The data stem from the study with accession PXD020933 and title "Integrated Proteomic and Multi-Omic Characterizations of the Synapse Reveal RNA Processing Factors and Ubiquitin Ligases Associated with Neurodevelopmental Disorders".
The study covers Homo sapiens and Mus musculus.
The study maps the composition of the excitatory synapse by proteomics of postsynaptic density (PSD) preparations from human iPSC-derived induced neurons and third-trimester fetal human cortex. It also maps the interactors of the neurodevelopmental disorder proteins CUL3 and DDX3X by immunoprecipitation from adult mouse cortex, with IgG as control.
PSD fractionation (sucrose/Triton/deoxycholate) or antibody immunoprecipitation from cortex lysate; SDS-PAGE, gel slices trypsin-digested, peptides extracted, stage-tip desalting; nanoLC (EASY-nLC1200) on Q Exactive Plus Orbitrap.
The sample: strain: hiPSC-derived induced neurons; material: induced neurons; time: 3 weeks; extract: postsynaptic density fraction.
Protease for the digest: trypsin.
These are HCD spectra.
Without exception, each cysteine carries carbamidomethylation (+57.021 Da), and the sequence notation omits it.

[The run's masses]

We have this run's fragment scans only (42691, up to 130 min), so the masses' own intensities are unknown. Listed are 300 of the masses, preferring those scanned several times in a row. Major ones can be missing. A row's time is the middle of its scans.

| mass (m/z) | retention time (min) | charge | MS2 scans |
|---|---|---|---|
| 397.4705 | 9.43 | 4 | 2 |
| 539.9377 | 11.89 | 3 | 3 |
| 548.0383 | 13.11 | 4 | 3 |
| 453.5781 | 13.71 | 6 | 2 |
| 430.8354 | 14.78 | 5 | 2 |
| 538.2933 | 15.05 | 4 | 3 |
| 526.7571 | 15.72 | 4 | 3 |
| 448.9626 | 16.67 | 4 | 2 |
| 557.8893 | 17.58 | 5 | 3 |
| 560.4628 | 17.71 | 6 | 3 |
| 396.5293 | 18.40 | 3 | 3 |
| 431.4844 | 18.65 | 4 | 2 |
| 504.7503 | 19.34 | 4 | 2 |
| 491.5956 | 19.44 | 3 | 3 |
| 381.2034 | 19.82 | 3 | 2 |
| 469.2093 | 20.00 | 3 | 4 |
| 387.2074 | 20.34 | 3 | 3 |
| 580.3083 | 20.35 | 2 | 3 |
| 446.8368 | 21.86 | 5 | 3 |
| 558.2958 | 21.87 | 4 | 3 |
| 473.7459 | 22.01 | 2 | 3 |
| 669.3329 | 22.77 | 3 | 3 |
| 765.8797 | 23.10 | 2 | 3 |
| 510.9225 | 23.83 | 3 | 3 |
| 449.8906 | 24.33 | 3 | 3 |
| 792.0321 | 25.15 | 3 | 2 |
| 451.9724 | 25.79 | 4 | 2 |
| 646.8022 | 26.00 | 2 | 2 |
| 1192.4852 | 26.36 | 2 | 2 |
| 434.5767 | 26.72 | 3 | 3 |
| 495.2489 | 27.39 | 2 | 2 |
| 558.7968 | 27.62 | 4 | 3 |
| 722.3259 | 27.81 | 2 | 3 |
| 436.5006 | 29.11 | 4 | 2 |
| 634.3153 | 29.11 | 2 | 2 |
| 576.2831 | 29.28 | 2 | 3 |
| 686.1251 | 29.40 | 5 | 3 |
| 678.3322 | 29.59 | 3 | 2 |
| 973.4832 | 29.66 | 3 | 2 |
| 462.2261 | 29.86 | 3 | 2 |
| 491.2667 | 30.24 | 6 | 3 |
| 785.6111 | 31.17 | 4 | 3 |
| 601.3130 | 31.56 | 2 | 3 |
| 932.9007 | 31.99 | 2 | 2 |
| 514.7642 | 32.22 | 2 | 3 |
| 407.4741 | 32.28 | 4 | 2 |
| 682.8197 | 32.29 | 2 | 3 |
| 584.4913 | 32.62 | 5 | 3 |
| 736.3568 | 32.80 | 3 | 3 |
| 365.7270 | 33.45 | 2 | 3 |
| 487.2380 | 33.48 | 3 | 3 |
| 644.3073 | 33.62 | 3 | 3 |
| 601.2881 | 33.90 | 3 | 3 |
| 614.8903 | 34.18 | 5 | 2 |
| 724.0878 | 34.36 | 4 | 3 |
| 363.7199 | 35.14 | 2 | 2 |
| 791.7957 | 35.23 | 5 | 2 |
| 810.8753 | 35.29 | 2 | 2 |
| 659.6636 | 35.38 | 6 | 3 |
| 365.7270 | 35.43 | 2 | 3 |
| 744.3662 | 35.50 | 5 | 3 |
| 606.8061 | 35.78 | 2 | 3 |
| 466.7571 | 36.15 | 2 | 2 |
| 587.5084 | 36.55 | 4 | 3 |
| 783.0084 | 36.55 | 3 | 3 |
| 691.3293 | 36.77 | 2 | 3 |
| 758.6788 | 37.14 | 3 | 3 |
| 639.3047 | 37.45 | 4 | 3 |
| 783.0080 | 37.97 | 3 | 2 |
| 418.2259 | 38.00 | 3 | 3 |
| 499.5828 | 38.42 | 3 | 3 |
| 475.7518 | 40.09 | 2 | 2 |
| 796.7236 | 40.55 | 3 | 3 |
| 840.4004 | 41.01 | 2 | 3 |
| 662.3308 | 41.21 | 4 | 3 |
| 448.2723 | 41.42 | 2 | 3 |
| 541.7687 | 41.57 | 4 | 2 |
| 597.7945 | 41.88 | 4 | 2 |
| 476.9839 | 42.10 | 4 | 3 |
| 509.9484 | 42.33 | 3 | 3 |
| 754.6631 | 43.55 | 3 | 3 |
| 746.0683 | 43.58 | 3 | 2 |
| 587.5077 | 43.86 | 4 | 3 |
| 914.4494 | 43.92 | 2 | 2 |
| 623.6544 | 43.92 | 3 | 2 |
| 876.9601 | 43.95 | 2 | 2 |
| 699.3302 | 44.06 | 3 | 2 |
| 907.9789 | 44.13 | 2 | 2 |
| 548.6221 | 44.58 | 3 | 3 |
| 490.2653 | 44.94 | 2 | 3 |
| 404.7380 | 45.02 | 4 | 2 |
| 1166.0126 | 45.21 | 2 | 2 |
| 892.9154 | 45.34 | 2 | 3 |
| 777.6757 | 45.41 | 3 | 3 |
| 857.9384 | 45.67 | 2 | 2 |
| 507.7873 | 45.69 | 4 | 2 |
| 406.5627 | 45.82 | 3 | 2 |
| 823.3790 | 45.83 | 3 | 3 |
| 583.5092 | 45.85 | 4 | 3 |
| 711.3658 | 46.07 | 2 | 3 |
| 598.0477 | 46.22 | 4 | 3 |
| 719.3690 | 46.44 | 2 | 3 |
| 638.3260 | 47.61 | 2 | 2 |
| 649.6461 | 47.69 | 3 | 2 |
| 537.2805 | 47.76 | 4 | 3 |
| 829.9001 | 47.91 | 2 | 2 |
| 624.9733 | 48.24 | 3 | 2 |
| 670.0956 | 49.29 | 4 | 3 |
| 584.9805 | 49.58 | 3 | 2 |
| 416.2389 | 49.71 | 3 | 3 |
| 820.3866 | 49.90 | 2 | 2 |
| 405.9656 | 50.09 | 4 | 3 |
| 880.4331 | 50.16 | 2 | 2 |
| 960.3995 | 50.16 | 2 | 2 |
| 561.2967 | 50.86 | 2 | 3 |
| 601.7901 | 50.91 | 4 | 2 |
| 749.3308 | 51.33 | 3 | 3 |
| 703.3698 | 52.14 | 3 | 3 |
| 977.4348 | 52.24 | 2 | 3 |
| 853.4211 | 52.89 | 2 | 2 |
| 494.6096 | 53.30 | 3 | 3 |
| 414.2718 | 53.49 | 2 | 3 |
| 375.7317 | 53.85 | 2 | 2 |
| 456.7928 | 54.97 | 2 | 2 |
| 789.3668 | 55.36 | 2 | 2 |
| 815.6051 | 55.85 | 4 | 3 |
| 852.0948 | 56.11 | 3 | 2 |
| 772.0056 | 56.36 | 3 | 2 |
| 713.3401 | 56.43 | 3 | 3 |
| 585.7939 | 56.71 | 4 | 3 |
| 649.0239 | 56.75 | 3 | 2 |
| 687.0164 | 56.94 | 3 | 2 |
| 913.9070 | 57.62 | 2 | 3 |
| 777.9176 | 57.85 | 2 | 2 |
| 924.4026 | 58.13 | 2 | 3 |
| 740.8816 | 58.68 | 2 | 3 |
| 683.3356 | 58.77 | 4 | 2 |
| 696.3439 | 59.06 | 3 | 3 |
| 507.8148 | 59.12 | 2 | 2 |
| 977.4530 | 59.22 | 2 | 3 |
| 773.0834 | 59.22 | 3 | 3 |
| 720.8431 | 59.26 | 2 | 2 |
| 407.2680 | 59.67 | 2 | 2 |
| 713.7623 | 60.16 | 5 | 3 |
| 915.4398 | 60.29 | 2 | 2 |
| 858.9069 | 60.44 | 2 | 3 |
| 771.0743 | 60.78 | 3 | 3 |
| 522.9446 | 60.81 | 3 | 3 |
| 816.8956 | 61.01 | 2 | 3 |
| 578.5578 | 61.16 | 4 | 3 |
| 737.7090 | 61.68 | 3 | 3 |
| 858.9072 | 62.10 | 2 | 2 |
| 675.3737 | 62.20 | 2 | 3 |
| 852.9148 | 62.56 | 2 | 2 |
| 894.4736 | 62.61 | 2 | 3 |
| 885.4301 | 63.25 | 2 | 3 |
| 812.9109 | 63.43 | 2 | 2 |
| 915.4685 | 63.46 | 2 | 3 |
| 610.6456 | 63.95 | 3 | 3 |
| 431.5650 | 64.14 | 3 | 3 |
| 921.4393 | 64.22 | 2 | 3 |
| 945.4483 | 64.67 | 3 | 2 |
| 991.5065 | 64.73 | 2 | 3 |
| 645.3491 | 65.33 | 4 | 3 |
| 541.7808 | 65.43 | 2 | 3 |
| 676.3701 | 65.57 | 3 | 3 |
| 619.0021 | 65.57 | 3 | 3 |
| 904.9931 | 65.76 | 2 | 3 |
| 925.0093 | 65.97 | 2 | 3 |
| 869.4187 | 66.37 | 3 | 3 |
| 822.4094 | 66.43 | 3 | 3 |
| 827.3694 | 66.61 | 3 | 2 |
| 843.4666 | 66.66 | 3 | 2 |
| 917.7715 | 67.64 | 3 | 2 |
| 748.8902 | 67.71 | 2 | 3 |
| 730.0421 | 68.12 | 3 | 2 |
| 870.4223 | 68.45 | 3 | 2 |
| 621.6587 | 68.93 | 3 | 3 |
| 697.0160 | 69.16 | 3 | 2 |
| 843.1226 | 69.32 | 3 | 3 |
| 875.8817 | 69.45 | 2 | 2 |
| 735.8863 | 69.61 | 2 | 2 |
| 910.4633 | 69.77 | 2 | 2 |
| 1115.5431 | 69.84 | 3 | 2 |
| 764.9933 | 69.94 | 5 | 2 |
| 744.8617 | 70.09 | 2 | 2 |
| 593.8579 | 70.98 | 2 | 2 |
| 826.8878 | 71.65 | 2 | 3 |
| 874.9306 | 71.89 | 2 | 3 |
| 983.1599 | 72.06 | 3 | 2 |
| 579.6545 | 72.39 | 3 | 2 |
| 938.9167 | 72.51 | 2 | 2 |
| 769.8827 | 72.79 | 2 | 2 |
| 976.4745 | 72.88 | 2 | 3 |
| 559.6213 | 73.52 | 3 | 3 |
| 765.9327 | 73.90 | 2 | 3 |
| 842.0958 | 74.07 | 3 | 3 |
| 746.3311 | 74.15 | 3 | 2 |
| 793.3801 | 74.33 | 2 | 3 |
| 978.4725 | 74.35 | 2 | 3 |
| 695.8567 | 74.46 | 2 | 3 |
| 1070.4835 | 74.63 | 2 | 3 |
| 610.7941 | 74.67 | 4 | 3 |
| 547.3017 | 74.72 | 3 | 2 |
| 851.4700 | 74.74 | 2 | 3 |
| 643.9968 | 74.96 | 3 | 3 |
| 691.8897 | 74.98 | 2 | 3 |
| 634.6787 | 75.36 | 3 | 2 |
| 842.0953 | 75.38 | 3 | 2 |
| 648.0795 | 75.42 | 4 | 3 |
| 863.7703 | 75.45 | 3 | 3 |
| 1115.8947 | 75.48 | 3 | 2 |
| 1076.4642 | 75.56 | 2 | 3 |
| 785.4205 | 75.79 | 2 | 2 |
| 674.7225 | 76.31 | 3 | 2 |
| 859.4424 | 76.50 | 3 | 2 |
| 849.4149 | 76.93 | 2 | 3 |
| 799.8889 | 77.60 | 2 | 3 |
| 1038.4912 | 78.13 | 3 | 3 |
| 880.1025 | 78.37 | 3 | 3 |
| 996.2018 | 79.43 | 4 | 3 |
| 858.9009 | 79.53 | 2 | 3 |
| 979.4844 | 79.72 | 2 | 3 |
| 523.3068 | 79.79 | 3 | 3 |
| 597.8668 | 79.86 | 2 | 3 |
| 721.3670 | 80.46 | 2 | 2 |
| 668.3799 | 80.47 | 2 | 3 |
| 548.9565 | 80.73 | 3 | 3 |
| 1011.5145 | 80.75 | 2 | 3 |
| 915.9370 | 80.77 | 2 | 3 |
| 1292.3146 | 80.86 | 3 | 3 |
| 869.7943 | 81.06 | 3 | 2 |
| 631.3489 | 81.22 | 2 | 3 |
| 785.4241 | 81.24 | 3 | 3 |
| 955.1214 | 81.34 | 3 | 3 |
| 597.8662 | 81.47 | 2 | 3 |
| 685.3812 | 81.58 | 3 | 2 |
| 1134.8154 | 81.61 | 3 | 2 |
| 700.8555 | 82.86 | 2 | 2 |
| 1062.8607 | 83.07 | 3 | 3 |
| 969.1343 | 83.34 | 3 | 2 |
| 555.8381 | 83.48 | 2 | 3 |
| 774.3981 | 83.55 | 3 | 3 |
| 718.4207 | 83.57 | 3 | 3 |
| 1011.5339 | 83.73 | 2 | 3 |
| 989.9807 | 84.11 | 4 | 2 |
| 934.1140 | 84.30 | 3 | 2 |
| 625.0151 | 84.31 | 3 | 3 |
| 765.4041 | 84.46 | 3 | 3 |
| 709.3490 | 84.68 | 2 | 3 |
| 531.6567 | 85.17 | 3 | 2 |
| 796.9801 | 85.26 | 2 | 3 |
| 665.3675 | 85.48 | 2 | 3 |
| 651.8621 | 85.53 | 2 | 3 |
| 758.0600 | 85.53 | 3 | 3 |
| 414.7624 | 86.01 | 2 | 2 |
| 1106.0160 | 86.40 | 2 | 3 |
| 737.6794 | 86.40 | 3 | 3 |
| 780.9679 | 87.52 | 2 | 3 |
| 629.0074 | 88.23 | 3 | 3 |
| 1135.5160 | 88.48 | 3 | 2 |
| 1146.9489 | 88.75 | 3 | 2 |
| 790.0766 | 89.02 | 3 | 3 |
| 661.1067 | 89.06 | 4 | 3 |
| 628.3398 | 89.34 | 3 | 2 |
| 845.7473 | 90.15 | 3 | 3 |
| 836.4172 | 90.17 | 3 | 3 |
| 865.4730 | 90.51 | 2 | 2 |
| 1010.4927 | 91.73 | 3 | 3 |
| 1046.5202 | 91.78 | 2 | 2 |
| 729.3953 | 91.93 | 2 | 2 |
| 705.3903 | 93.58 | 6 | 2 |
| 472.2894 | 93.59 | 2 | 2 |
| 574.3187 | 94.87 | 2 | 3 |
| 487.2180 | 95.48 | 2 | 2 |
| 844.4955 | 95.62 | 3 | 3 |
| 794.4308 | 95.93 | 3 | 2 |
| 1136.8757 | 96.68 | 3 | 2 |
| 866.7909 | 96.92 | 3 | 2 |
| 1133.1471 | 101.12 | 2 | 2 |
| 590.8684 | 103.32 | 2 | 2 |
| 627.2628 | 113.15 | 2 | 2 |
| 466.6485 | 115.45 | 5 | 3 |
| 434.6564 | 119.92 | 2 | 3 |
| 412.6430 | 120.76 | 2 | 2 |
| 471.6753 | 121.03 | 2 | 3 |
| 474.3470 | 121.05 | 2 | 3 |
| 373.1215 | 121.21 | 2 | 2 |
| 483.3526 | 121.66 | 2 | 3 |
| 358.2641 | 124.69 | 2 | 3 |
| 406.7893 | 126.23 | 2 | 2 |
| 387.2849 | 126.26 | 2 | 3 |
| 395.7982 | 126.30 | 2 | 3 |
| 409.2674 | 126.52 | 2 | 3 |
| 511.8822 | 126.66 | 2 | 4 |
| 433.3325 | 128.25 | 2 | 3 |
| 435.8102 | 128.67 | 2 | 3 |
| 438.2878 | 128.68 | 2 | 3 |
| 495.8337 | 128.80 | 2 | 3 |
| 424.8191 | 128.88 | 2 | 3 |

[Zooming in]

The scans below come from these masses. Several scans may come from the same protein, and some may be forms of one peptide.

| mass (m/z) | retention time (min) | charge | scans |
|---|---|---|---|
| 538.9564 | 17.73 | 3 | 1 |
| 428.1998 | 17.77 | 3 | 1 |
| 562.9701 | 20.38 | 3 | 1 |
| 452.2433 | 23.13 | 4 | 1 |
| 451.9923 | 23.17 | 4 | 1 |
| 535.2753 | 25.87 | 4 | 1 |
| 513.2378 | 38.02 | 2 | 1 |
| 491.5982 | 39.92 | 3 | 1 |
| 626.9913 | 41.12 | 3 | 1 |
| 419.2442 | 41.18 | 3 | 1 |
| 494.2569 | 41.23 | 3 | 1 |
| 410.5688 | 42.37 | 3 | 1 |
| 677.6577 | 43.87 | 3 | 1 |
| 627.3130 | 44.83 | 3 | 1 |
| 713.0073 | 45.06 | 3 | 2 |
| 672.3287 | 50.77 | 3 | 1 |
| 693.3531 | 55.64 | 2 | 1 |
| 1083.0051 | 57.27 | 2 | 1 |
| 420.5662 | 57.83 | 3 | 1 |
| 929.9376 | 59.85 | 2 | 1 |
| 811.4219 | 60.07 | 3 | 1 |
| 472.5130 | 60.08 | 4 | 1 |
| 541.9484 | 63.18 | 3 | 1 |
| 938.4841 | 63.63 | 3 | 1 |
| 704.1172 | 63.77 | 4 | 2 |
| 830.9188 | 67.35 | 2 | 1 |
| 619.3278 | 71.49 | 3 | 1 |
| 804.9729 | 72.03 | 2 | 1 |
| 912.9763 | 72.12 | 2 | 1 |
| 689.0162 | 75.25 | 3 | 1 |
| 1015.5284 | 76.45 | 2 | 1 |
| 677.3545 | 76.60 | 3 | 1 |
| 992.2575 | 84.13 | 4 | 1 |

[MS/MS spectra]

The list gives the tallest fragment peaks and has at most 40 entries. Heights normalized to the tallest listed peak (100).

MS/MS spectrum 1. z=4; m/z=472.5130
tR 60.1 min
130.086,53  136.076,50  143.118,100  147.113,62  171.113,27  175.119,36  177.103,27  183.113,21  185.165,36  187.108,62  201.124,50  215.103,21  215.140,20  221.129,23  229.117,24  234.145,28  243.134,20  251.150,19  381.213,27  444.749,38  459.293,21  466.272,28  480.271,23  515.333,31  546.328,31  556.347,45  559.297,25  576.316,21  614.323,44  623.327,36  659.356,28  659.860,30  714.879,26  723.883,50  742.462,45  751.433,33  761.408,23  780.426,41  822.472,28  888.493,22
Best candidate: LDVLESLIKDHKDFSK
ID confidence: 0.99
Alternative assignments: none in contention
Peak identities: 130.09 y1-17, 147.11 y1, 201.12 a2, 229.12 b2, 234.15 y2, 381.21 y3, 559.30 y9^2+, 659.36 y11^2+, 659.86 y11^2+ M+1, 714.88 y12-18^2+, 723.88 y12^2+, 780.43 y13^2+

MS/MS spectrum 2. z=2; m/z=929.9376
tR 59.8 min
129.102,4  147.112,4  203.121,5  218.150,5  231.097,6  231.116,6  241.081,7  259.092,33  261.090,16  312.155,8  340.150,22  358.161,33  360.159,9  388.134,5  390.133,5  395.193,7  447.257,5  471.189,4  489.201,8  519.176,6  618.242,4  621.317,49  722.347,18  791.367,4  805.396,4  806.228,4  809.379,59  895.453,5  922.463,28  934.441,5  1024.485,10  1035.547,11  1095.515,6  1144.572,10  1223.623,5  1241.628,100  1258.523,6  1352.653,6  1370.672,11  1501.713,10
Best candidate: EEVMEPPLEEESLEAK
ID confidence: 0.99
Alternative assignments: none in contention
Peak identities: 129.10 y1-18, 147.11 y1, 203.12 int VM-28, 218.15 y2, 231.10 a2, 231.12 int VM, 241.08 b2-18, 259.09 b2, 261.09 int ME, 340.15 b3-18, 358.16 b3, 360.16 int EVM, 388.13 int EEE, 471.19 b4-18, 489.20 b4, 618.24 b5, 621.32 y11^2+, 805.40 y7, 934.44 y8, 1144.57 y10, 1223.62 y11-18, 1241.63 y11, 1352.65 y12-18, 1370.67 y12, 1501.71 y13

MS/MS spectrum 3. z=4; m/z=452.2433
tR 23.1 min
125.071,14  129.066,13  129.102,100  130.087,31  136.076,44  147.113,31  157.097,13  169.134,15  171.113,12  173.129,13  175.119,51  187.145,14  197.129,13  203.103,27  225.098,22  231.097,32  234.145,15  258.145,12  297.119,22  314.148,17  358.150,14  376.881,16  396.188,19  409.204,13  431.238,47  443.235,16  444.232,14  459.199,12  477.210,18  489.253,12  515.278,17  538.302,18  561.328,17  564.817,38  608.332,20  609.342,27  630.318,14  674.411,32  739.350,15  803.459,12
Best candidate: QGQYLSPEEKEKLQK selected as M+1
ID confidence: 0.90
Alternative assignments: none in contention
Peak identities: 129.10 y1-18, 130.09 y1-17, 136.08 imm. Y, 147.11 y1, 258.15 y2-17, 297.12 b3-17, 314.15 b3, 376.88 y9^3+, 459.20 b4-18, 477.21 b4, 564.82 y9^2+, 608.33 y10^2+

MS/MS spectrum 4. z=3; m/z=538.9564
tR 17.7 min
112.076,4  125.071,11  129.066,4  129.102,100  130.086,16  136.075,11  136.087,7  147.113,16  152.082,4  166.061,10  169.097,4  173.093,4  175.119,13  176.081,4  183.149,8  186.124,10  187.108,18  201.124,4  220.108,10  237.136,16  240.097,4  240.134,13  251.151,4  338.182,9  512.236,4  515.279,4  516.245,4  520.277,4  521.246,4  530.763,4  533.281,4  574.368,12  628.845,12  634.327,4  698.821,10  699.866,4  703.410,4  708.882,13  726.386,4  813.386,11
Best candidate: AQAREEQVEGTIKR
ID confidence: 0.90
Alternative assignments: none in contention
Peak identities: 175.12 y1, 515.28 y13^3+, 533.28 p-17^3+, 574.37 y5, 699.87 y12-17^2+, 703.41 y6, 813.39 b7

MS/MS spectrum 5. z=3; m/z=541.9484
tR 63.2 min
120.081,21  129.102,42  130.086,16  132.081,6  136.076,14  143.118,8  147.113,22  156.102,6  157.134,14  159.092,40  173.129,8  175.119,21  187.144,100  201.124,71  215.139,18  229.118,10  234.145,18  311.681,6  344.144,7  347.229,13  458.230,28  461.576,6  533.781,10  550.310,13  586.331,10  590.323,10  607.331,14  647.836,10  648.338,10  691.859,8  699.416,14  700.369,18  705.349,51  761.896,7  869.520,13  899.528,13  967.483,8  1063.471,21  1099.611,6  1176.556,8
Best candidate: TLDDIVGRYEDLSK
ID confidence: 0.99
Alternative assignments: none in contention
Peak identities: 129.10 y1-18, 130.09 y1-17, 136.08 imm. Y, 147.11 y1, 187.14 a2, 215.14 b2, 234.15 y2, 344.14 int LDD, 347.23 y3, 533.78 y9^2+, 590.32 y10^2+, 647.84 y11^2+, 648.34 y11^2+ M+1, 705.35 y12^2+, 761.90 y13^2+, 967.48 y8

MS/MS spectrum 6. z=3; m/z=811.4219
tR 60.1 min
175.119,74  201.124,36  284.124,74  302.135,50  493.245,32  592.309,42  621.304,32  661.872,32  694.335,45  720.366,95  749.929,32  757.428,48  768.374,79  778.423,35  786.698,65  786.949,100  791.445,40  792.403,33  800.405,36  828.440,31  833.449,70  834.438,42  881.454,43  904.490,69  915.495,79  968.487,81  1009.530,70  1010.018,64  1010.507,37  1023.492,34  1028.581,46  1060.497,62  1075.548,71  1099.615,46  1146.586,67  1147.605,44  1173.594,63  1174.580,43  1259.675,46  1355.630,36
Best candidate: DSVICEDKLILAGNALQSDSKR
ID confidence: 0.99
Alternative assignments: none in contention
Peak identities: 175.12 y1, 284.12 b3-18, 302.14 b3, 592.31 y5, 720.37 y6, 800.41 b15^2+, 833.45 y7, 904.49 y8, 1009.53 y18^2+, 1060.50 b9, 1075.55 y10, 1146.59 y11, 1173.59 b10, 1259.68 y12

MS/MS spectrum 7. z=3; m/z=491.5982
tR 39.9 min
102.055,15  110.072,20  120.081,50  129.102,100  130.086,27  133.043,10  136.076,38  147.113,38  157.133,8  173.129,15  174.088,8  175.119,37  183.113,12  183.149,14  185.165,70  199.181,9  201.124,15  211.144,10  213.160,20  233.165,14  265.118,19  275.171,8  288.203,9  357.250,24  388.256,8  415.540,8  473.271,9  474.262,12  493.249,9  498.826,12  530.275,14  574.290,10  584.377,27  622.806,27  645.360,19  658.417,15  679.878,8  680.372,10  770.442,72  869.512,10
Best candidate: NSDCPLKTSIPIK
ID confidence: 0.90
Alternative assignments: none in contention
Peak identities: 129.10 y1-18, 130.09 y1-17, 133.04 imm. C(cam), 147.11 y1, 174.09 a2, 357.25 y3, 498.83 y9^2+, 658.42 y6, 679.88 y12^2+

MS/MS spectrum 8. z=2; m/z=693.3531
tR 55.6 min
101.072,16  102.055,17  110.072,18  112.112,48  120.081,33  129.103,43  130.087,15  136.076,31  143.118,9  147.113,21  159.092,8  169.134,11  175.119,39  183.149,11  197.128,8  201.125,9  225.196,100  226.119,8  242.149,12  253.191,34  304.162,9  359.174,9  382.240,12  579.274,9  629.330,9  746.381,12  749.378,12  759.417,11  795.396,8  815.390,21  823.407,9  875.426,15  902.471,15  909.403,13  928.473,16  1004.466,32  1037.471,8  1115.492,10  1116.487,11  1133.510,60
Best candidate: [Delta:H(2)C(2)]-LLEEENQESLR
ID confidence: 0.50
Alternative assignments: none in contention
Peak identities: 101.07 imm. Q, 102.06 imm. E, 112.11 a1, 175.12 y1, 201.13 int SL, 225.20 a2, 253.19 b2, 746.38 y6, 875.43 y7, 1004.47 y8, 1115.49 y9-18, 1116.49 y9-17, 1133.51 y9

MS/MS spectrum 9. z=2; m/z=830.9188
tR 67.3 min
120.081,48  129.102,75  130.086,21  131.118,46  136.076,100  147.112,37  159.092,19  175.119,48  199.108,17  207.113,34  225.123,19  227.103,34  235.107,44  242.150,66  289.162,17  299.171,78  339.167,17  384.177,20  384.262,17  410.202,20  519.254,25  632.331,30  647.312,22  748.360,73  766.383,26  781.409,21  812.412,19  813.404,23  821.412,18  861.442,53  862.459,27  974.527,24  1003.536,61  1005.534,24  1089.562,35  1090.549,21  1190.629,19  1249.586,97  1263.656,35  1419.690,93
Best candidate: LQGICDLLTQTENR
ID confidence: 0.50
Alternative assignments: LQGLCDLLTQTENR 0.50
Peak identities (top candidate): 175.12 y1, 225.12 b2-17, 242.15 b2, 289.16 y2, 299.17 b3, 519.25 y4, 647.31 y5, 748.36 y6, 861.44 y7, 974.53 y8, 1089.56 y9, 1249.59 y10, 1419.69 y12

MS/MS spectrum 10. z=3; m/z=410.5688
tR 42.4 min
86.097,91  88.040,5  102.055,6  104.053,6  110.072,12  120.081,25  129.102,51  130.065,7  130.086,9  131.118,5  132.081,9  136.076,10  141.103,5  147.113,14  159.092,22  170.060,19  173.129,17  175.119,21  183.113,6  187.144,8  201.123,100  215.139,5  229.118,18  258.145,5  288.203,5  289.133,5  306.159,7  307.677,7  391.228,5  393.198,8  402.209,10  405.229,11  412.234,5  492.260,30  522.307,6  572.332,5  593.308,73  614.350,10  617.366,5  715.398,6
Best candidate: WSLKTPEIQK
ID confidence: 0.90
Alternative assignments: none in contention
Peak identities: 86.10 imm. L/I, 102.06 imm. E, 129.10 y1-18, 130.09 y1-17, 147.11 y1, 159.09 imm. W, 258.15 y2-17, 307.68 y5^2+, 522.31 y9^2+, 614.35 y5, 715.40 y6

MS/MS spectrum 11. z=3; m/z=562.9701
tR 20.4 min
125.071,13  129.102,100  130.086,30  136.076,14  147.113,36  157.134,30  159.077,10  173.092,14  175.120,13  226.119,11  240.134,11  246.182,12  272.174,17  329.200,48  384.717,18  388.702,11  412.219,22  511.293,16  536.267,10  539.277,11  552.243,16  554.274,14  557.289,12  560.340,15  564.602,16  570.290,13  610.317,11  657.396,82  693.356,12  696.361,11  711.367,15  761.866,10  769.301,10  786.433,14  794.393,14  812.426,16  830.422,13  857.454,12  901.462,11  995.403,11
Best candidate: EGEKIATTAEPADKVK
ID confidence: 0.90
Alternative assignments: none in contention
Peak identities: 129.10 y1-18, 130.09 y1-17, 147.11 y1, 159.08 a2, 173.09 int AT, 246.18 y2, 329.20 y6^2+, 384.72 y7-18^2+, 412.22 int PADK, 539.28 b5-18, 557.29 b5, 560.34 y5, 610.32 b6-18, 657.40 y6, 711.37 b7-18, 786.43 y7, 830.42 b8, 901.46 b9

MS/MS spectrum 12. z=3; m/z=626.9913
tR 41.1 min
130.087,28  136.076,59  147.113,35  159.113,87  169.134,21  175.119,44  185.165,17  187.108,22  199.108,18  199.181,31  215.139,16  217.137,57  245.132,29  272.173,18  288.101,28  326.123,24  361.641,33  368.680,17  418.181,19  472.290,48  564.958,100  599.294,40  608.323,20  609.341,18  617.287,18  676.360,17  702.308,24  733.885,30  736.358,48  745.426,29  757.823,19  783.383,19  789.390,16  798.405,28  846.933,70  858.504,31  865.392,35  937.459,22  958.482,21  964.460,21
Best candidate: SVPEDDGHALLAERIEK
ID confidence: 0.90
Alternative assignments: none in contention
Peak identities: 130.09 y1-17, 147.11 y1, 159.11 a2, 187.11 b2, 564.96 y15^3+, 733.89 y13^2+, 745.43 y6, 798.41 y14^2+, 846.93 y15^2+, 858.50 y7

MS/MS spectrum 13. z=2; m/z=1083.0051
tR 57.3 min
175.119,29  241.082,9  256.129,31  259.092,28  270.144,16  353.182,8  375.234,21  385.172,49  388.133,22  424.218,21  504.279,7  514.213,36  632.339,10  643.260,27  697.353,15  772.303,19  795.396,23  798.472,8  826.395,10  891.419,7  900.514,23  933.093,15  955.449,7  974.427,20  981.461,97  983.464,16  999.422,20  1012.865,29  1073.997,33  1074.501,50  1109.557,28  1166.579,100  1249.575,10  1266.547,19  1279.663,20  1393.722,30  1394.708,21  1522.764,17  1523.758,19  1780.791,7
Best candidate: [Formyl]-NLEEEENLGKGEYQESLR
ID confidence: 0.90
Alternative assignments: none in contention
Peak identities: 175.12 y1, 241.08 int EE-18, 256.13 b2, 259.09 int EE, 375.23 y3, 385.17 b3, 388.13 int EEE, 504.28 y4, 514.21 b4, 632.34 y5, 643.26 b5, 697.35 y12^2+, 772.30 b6, 795.40 y6, 826.40 y14^2+, 955.45 y16^2+, 981.46 y8, 999.42 b8, 1074.00 p-18^2+, 1074.50 p-17^2+, 1109.56 y9, 1166.58 y10, 1279.66 y11, 1393.72 y12, 1522.76 y13, 1523.76 y13 M+1

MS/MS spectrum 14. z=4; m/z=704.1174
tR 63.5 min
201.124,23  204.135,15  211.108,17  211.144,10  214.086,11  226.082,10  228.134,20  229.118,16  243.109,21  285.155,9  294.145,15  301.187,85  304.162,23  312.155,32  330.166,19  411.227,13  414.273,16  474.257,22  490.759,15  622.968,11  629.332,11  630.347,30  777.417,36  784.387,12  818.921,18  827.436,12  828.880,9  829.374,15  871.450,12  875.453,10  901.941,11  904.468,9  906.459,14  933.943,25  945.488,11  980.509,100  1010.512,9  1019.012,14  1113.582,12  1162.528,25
Best candidate: VQGLEGPRKDLEEAGGLGTEFSELPGK
ID confidence: 0.90
Alternative assignments: none in contention
Peak identities: 204.14 y2, 211.11 b2-17, 228.13 b2, 285.16 b3, 301.19 y3, 312.16 int SEL-18, 330.17 int SEL, 414.27 y4, 630.35 y6, 777.42 y7, 818.92 b16^2+, 875.45 b17^2+, 906.46 y8, 945.49 b19-18^2+, 1010.51 b20-17^2+, 1019.01 b20^2+

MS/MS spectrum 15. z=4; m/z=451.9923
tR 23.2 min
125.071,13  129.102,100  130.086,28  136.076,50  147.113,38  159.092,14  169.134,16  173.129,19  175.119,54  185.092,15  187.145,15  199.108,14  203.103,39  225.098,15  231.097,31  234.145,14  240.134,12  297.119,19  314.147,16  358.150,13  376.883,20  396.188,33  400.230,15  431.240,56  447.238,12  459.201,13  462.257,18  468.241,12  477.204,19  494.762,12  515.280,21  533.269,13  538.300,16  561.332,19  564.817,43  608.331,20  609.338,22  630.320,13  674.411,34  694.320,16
Best candidate: QGQYLSPEEKEKLQK
ID confidence: 0.90
Alternative assignments: none in contention
Peak identities: 129.10 y1-18, 130.09 y1-17, 136.08 imm. Y, 147.11 y1, 297.12 b3-17, 314.15 b3, 376.88 y9^3+, 459.20 b4-18, 477.20 b4, 515.28 int EKEK, 564.82 y9^2+, 608.33 y10^2+

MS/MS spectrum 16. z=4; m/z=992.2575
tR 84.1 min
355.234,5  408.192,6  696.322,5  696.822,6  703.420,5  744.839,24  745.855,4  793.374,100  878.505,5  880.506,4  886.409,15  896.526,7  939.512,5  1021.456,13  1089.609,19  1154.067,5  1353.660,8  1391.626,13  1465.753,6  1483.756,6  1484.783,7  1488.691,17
Best candidate: QLLQTVNVPIIDGAKEVSSLEGSPPPCLGQEEAVCTK selected as M+2
ID confidence: 0.60
Alternative assignments: none in contention
Peak identities: 355.23 b3, 408.19 y3, 696.32 y12^2+, 696.82 y12^2+ M+1, 744.84 y13^2+, 793.37 y14^2+, 878.51 b8-18, 896.53 b8, 1021.46 y9, 1391.63 y12, 1488.69 y13

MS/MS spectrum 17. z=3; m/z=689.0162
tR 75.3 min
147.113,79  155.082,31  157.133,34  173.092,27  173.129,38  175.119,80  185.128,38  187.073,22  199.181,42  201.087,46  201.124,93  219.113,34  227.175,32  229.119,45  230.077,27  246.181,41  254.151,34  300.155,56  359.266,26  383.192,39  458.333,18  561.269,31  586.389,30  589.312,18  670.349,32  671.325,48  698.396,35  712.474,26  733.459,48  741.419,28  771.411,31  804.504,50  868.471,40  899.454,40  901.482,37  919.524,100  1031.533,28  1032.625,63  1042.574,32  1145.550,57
Best candidate: EAVTSCQEQLDAFQVLVK
ID confidence: 0.99
Alternative assignments: none in contention
Peak identities: 147.11 y1, 173.09 a2, 201.09 b2, 246.18 y2, 300.16 b3, 359.27 y3, 383.19 b4-18, 458.33 y4, 586.39 y5, 733.46 y6, 804.50 y7, 919.52 y8

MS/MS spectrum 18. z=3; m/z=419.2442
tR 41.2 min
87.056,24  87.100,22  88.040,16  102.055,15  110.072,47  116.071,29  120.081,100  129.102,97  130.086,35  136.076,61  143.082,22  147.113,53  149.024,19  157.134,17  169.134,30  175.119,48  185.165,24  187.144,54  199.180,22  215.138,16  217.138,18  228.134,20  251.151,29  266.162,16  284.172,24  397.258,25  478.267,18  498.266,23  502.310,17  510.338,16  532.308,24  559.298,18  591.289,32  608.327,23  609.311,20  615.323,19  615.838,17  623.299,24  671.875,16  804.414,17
Best candidate: DGKLFNAIIHK
ID confidence: 0.90
Alternative assignments: none in contention
Peak identities: 87.06 imm. N, 88.04 a1, 110.07 imm. H, 120.08 imm. F, 129.10 y1-18, 130.09 y1-17, 147.11 y1, 266.16 y2-18, 284.17 y2, 397.26 y3, 478.27 b9-17^2+, 510.34 y4

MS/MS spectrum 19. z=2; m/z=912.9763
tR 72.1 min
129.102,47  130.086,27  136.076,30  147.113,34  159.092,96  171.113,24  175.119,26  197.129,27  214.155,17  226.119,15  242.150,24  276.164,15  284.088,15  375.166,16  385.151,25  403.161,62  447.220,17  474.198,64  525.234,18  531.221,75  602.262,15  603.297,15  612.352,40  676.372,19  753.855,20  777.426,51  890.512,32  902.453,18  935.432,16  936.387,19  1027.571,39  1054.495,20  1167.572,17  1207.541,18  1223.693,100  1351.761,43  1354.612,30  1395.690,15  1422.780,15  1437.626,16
Best candidate: [Formyl]-TSWAGAPVHLGQGQFLK
ID confidence: 0.85
Alternative assignments: none in contention
Peak identities: 129.10 y1-18, 130.09 y1-17, 147.11 y1, 159.09 imm. W, 171.11 int LG, 197.13 int PV, 226.12 int GAP, 375.17 a3, 385.15 b3-18, 403.16 b3, 474.20 b4, 531.22 b5, 602.26 b6, 612.35 y11^2+, 676.37 y13^2+, 777.43 y7, 890.51 y8, 935.43 b9, 1027.57 y9, 1223.69 y11, 1351.76 y13, 1422.78 y14

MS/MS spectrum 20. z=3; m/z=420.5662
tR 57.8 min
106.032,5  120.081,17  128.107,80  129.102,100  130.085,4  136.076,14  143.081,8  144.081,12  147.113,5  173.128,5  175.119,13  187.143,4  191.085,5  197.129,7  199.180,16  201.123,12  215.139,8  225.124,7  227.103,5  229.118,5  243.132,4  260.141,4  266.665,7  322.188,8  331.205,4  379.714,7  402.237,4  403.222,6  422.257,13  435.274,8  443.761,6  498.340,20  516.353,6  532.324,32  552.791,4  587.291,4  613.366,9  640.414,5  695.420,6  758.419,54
Best candidate: none found

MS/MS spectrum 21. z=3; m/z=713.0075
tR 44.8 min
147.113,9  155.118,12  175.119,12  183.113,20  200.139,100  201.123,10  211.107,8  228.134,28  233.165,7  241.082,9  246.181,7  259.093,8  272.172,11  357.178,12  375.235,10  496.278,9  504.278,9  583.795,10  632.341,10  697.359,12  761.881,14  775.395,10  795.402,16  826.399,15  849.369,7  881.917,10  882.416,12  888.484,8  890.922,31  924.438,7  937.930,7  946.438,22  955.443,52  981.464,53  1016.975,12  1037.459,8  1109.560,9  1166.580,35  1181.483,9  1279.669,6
Compared with scan 13, the neutral mass is about 27.99 Da lighter. The peaks in common include scan 13's y6, y8, y9, y10, y11, y12^2+, y14^2+ and y16^2+. Shifted by that mass: scan 13's b2 to 228.13, b3 to 357.18.
Best candidate: NLEEEENLGKGEYQESLR
ID confidence: 0.99
Alternative assignments: none in contention
Peak identities: 175.12 y1, 183.11 int SL-18, 200.14 a2, 201.12 int SL, 211.11 b2-17, 228.13 b2, 241.08 int EE-18, 259.09 int EE, 357.18 b3, 375.24 y3, 504.28 y4, 583.80 y10^2+, 632.34 y5, 697.36 y12^2+, 761.88 y13^2+, 795.40 y6, 826.40 y14^2+, 881.92 y15-18^2+, 882.42 y15-17^2+, 890.92 y15^2+, 924.44 y7, 946.44 y16-18^2+, 955.44 y16^2+, 981.46 y8, 1109.56 y9, 1166.58 y10, 1279.67 y11

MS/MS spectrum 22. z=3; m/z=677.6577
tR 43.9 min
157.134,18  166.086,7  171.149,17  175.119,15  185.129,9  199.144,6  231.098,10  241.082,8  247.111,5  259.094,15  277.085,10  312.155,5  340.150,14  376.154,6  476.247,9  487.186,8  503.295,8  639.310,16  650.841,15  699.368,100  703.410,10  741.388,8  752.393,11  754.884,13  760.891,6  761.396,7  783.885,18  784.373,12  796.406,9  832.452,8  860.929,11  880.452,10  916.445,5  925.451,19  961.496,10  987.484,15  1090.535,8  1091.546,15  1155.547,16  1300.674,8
Best candidate: EEVM[Oxidation]EPPLEEESLEAKR
ID confidence: 0.99
Alternative assignments: none in contention
Peak identities: 175.12 y1, 231.10 a2, 241.08 b2-18, 247.11 int VM[Oxidation], 259.09 b2, 277.09 int M[Oxidation]E, 340.15 b3-18, 376.15 int EVM[Oxidation], 487.19 b4-18, 503.30 y4, 650.84 y11^2+, 699.37 y12^2+, 703.41 y6, 754.88 y13-18^2+, 832.45 y7, 961.50 y8, 1090.54 y9, 1300.67 y11
Probable co-eluting peptide: VVGAM[Oxidation]QLYSVDR [z=2] - 199.14 b2, 476.25 y4, 639.31 y5, 752.39 y6, 880.45 y7, 1155.55 y10

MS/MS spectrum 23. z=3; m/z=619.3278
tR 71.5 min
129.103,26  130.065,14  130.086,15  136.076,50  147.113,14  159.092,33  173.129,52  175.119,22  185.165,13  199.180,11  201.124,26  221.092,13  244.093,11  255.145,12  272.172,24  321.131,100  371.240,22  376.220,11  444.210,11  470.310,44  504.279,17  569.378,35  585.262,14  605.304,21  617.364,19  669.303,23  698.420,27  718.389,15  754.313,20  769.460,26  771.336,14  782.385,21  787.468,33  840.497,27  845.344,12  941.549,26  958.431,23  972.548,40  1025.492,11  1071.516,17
Best candidate: QQDVNWLGQGLIQSAAK
ID confidence: 0.99
Alternative assignments: none in contention
Peak identities: 129.10 y1-18, 130.09 y1-17, 147.11 y1, 159.09 imm. W, 201.12 y2-17, 376.22 y4, 504.28 y5, 585.26 b5, 617.36 y6, 754.31 b6-17, 769.46 y8-18, 771.34 b6, 787.47 y8, 972.55 y10
Probable co-eluting peptide: TVNELQNLTAAEVVVPR [z=3] - 175.12 y1, 272.17 y2, 371.24 y3, 444.21 b4, 470.31 y4, 569.38 y5, 698.42 y6, 840.50 y8, 941.55 y9

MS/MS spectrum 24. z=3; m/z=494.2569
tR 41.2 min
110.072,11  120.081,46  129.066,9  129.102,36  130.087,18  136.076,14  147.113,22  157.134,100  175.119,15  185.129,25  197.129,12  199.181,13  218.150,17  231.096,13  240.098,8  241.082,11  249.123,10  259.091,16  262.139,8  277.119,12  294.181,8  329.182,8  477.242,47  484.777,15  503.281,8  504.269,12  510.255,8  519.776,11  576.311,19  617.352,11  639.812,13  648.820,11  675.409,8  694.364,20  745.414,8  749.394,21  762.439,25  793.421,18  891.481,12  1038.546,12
Best candidate: AIEEFESSLKEAK
ID confidence: 0.99
Alternative assignments: none in contention
Peak identities: 120.08 imm. F, 129.10 y1-18, 130.09 y1-17, 147.11 y1, 157.13 a2, 185.13 b2, 218.15 y2, 231.10 int EE-28, 241.08 int EE-18, 249.12 int EF-28, 259.09 int EE, 277.12 int EF, 329.18 y3-18, 519.78 y9^2+, 639.81 y11-18^2+, 648.82 y11^2+, 675.41 y6, 745.41 y7-17, 762.44 y7, 891.48 y8, 1038.55 y9

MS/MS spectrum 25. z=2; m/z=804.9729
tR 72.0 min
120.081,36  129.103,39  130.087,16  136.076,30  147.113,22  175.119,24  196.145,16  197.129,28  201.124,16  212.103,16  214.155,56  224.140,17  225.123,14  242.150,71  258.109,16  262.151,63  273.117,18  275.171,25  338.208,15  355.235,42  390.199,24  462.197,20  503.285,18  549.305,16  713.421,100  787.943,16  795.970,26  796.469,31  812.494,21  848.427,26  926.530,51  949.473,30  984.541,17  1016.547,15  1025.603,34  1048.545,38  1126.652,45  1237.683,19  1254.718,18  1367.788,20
Best candidate: QLLQTVNVPIIDGAK
ID confidence: 0.99
Alternative assignments: none in contention
Peak identities: 129.10 y1-18, 130.09 y1-17, 147.11 y1, 197.13 int VP, 201.12 y2-17, 214.16 a2, 224.14 b2-18, 225.12 b2-17, 242.15 b2, 275.17 y3, 338.21 b3-17, 355.24 b3, 390.20 y4, 503.29 y5, 713.42 y7, 795.97 p-18^2+, 796.47 p-18^2+ M+1, 812.49 y8, 926.53 y9, 1025.60 y10, 1126.65 y11, 1237.68 y12-17, 1254.72 y12, 1367.79 y13

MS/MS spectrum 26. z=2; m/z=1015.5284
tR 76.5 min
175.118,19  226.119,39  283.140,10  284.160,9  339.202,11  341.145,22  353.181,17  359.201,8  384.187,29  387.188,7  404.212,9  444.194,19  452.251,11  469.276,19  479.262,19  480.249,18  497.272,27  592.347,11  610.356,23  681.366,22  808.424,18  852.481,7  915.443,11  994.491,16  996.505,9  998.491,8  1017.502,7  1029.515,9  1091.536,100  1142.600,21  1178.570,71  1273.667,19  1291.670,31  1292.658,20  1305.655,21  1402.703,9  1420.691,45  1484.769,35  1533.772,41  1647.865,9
Best candidate: TGPQLLELSPGEGFSIQEK
ID confidence: 0.99
Alternative assignments: none in contention
Peak identities: 226.12 int PQ, 283.14 int GPQ, 339.20 int PQL, 341.15 int PGEG, 384.19 b4, 387.19 y3-17, 404.21 y3, 469.28 a5, 479.26 b5-18, 480.25 b5-17, 497.27 b5, 592.35 b6-18, 610.36 b6, 808.42 y7, 852.48 b8, 994.49 y9, 1091.54 y10, 1178.57 y11, 1291.67 y12, 1402.70 y13-18, 1420.69 y13, 1533.77 y14

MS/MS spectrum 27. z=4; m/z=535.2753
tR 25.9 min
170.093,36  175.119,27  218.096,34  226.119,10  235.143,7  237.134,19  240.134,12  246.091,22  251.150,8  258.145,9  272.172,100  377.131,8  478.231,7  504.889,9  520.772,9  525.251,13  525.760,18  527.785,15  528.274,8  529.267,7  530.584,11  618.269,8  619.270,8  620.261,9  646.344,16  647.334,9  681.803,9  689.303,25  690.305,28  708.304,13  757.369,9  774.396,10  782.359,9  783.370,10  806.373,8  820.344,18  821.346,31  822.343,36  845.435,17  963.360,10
Best candidate: VHSESDKAITPQAQEELQK
ID confidence: 0.90
Alternative assignments: none in contention
Peak identities: 237.13 b2, 258.15 y2-17, 525.76 b10-18^2+, 646.34 y5, 647.33 b12^2+, 757.37 y6-17, 774.40 y6, 783.37 b7, 845.44 y7

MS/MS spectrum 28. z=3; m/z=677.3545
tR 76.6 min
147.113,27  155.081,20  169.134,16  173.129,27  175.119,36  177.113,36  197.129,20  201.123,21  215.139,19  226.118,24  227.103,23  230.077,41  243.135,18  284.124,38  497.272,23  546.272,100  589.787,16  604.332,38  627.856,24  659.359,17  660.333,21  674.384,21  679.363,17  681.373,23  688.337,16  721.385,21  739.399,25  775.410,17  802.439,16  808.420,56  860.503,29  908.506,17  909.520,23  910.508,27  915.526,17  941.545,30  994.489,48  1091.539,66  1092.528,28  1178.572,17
Same neutral mass as scan 26, at another charge and at about the same time. Shared peaks include scan 26's b5, y7, y9, y10 and y11.
Best candidate: TGPQLLELSPGEGFSIQEK
ID confidence: 0.90
Alternative assignments: none in contention
Peak identities: 147.11 y1, 284.12 int PGE, 497.27 b5, 546.27 y10^2+, 589.79 y11^2+, 604.33 y5, 721.39 b7-18, 739.40 b7, 808.42 y7, 994.49 y9, 1091.54 y10, 1178.57 y11

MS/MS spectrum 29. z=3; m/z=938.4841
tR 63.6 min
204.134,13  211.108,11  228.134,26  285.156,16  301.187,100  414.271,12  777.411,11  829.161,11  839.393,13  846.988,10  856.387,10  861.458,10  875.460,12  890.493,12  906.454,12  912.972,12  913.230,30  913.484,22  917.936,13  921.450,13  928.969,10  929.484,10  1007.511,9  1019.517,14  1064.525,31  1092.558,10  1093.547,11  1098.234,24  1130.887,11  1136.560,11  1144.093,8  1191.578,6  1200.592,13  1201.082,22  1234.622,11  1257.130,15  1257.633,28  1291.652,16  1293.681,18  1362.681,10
The same neutral mass as scan 14, in a different charge state and at about the same time. The peaks in common include scan 14's b2, b3, b17^2+, y2, y3, y4, y7 and y8.
Best candidate: VQGLEGPRKDLEEAGGLGTEFSELPGK
ID confidence: 0.99
Alternative assignments: none in contention
Peak identities: 204.13 y2, 211.11 b2-17, 228.13 b2, 285.16 b3, 301.19 y3, 414.27 y4, 777.41 y7, 875.46 b17^2+, 906.45 y8, 1007.51 y9, 1064.53 y10, 1092.56 b21^2+, 1144.09 y22^2+, 1191.58 b23-18^2+, 1200.59 b23^2+, 1234.62 y12, 1257.13 b24^2+, 1257.63 b24^2+ M+1, 1291.65 y13, 1362.68 y14

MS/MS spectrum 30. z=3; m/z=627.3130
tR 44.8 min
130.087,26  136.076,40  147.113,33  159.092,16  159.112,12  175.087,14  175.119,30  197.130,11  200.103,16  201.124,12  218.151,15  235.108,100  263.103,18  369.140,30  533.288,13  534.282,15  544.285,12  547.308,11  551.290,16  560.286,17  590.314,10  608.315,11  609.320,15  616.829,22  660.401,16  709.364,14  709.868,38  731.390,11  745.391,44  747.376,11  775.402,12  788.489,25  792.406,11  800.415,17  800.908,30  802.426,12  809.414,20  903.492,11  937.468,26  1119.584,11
Best candidate: DFQAWLDTKKEEQNK
ID confidence: 0.99
Alternative assignments: none in contention
Peak identities: 130.09 y1-17, 147.11 y1, 159.09 imm. W, 200.10 int QA, 235.11 a2, 263.10 b2, 560.29 y9^2+, 608.32 b10-18^2+, 616.83 y10^2+, 709.87 y11^2+, 745.39 y12^2+, 775.40 y6, 800.42 y13-18^2+, 800.91 y13-17^2+, 809.41 y13^2+, 903.49 y7

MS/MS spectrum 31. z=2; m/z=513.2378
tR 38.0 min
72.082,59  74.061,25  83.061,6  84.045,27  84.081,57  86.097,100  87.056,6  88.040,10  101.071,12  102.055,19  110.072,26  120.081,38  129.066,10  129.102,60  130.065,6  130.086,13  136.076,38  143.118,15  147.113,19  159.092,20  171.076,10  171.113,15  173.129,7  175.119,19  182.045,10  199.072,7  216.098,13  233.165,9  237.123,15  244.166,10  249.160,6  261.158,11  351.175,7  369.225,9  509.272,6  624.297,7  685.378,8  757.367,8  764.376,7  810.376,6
Best candidate: TNWDTFNK
ID confidence: 0.99
Alternative assignments: none in contention
Peak identities: 74.06 a1, 84.08 imm. K-17, 87.06 imm. N, 88.04 imm. D, 120.08 imm. F, 129.10 y1-18, 130.09 y1-17, 147.11 y1, 159.09 imm. W, 199.07 b2-17, 216.10 b2, 261.16 y2, 509.27 y4, 624.30 y5, 810.38 y6

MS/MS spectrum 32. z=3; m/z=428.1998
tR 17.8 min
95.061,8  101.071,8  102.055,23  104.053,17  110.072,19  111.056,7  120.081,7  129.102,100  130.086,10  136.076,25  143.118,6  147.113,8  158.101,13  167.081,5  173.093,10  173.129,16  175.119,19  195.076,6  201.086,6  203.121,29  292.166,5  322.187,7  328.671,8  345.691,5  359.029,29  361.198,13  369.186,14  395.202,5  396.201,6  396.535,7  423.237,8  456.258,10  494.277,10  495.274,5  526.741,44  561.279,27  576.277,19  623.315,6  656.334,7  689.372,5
Best candidate: MVAEDNERYR
ID confidence: 0.99
Alternative assignments: none in contention
Peak identities: 102.06 imm. E, 104.05 imm. M, 136.08 imm. Y, 175.12 y1, 203.12 a2, 369.19 y5^2+, 494.28 y3, 526.74 y8^2+, 576.28 y9^2+, 623.32 y4

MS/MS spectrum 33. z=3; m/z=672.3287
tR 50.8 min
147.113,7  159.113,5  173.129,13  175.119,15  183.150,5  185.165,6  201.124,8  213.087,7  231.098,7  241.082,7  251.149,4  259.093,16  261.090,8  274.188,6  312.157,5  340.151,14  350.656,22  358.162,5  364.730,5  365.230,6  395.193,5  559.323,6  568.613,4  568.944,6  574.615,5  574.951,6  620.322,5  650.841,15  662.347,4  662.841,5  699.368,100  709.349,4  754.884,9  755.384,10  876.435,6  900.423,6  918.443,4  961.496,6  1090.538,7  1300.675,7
Compared with scan 22, this peptide measures about 15.99 Da lighter. The peaks in common include scan 22's b2, y1, y8, y9, y11, y11^2+ and y12^2+.
Best candidate: EEVMEPPLEEESLEAKR
ID confidence: 0.90
Alternative assignments: none in contention
Peak identities: 173.13 int SL-28, 175.12 y1, 201.12 int SL, 231.10 a2, 241.08 b2-18, 259.09 b2, 261.09 int ME, 340.15 b3-18, 358.16 b3, 650.84 y11^2+, 699.37 y12^2+, 754.88 y13-18^2+, 755.38 y13-18^2+ M+1, 961.50 y8, 1090.54 y9, 1300.68 y11

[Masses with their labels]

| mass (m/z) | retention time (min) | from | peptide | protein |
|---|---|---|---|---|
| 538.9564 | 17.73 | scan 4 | AQAREEQVEGTIKR | DST |
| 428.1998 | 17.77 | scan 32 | MVAEDNERYR | DST |
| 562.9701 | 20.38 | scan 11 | EGEKIATTAEPADKVK | DST |
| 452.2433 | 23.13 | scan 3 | QGQYLSPEEKEKLQK selected as M+1 | DST |
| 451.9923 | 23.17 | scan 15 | QGQYLSPEEKEKLQK | DST |
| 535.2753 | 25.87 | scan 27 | VHSESDKAITPQAQEELQK | AKAP12 |
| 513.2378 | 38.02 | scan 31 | TNWDTFNK | DST |
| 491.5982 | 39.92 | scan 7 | NSDCPLKTSIPIK | DST |
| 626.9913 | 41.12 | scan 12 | SVPEDDGHALLAERIEK | AKAP12 |
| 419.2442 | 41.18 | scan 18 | DGKLFNAIIHK | DST |
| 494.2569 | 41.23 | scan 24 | AIEEFESSLKEAK | DST |
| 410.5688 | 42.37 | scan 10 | WSLKTPEIQK | DST |
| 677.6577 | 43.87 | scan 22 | EEVM[Oxidation]EPPLEEESLEAKR | NES |
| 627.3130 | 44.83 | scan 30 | DFQAWLDTKKEEQNK | DST |
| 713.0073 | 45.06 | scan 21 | NLEEEENLGKGEYQESLR | NES |
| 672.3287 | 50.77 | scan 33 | EEVMEPPLEEESLEAKR | NES |
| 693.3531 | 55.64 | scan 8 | [Delta:H(2)C(2)]-LLEEENQESLR (uncertain) | NES, if the peptide is right |
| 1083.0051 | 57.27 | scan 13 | [Formyl]-NLEEEENLGKGEYQESLR | NES |
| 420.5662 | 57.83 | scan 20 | unassigned | - |
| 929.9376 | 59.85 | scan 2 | EEVMEPPLEEESLEAK | NES |
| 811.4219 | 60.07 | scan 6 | DSVICEDKLILAGNALQSDSKR | DST |
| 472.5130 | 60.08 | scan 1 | LDVLESLIKDHKDFSK | DST |
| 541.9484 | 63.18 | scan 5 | TLDDIVGRYEDLSK | DST |
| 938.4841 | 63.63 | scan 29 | VQGLEGPRKDLEEAGGLGTEFSELPGK | NES |
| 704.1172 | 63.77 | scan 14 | VQGLEGPRKDLEEAGGLGTEFSELPGK | NES |
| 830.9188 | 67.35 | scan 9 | LQGICDLLTQTENR (I or L uncertain) | DST |
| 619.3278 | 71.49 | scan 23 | QQDVNWLGQGLIQSAAK | DST |
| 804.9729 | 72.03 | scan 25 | QLLQTVNVPIIDGAK | AKAP12 |
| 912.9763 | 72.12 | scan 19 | [Formyl]-TSWAGAPVHLGQGQFLK | NES |
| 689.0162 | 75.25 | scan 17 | EAVTSCQEQLDAFQVLVK | DST |
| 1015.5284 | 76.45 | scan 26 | TGPQLLELSPGEGFSIQEK | DST |
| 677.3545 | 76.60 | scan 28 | TGPQLLELSPGEGFSIQEK | DST |
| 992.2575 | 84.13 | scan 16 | QLLQTVNVPIIDGAKEVSSLEGSPPPCLGQEEAVCTK selected as M+2 (uncertain) | AKAP12, if the peptide is right |

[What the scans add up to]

- Scans 1, 3, 4, 5, 6, 7, 9, 10, 11, 15, 17, 18, 23, 24, 26, 28, 30, 31 and 32: 17 peptides of Dystonin (DST, Q03001). These scans cover residues 182-192, 396-417, 647-659, 881-893, 3649-3662, 3881-3895, 4130-4143, 4365-4382, 4421-4430, 4857-4871, 4879-4894, 4934-4941, 5269-5282, 5339-5355, 5455-5470, 5801-5810 and 6000-6018 of its 7570 residues.
- Scans 2, 13, 14, 19, 21, 22, 29 and 33: 5 peptides of Nestin (NES, P48681). These scans cover residues 916-933, 1117-1160 and 1589-1605 of its 1621 residues. Scan 8 may belong here too.
- Scans 12, 25 and 27: 3 peptides of A-kinase anchor protein 12 (AKAP12, Q02952). These scans cover residues 1373-1387, 1674-1690 and 1751-1769 of its 1782 residues. Scan 16 may belong here too.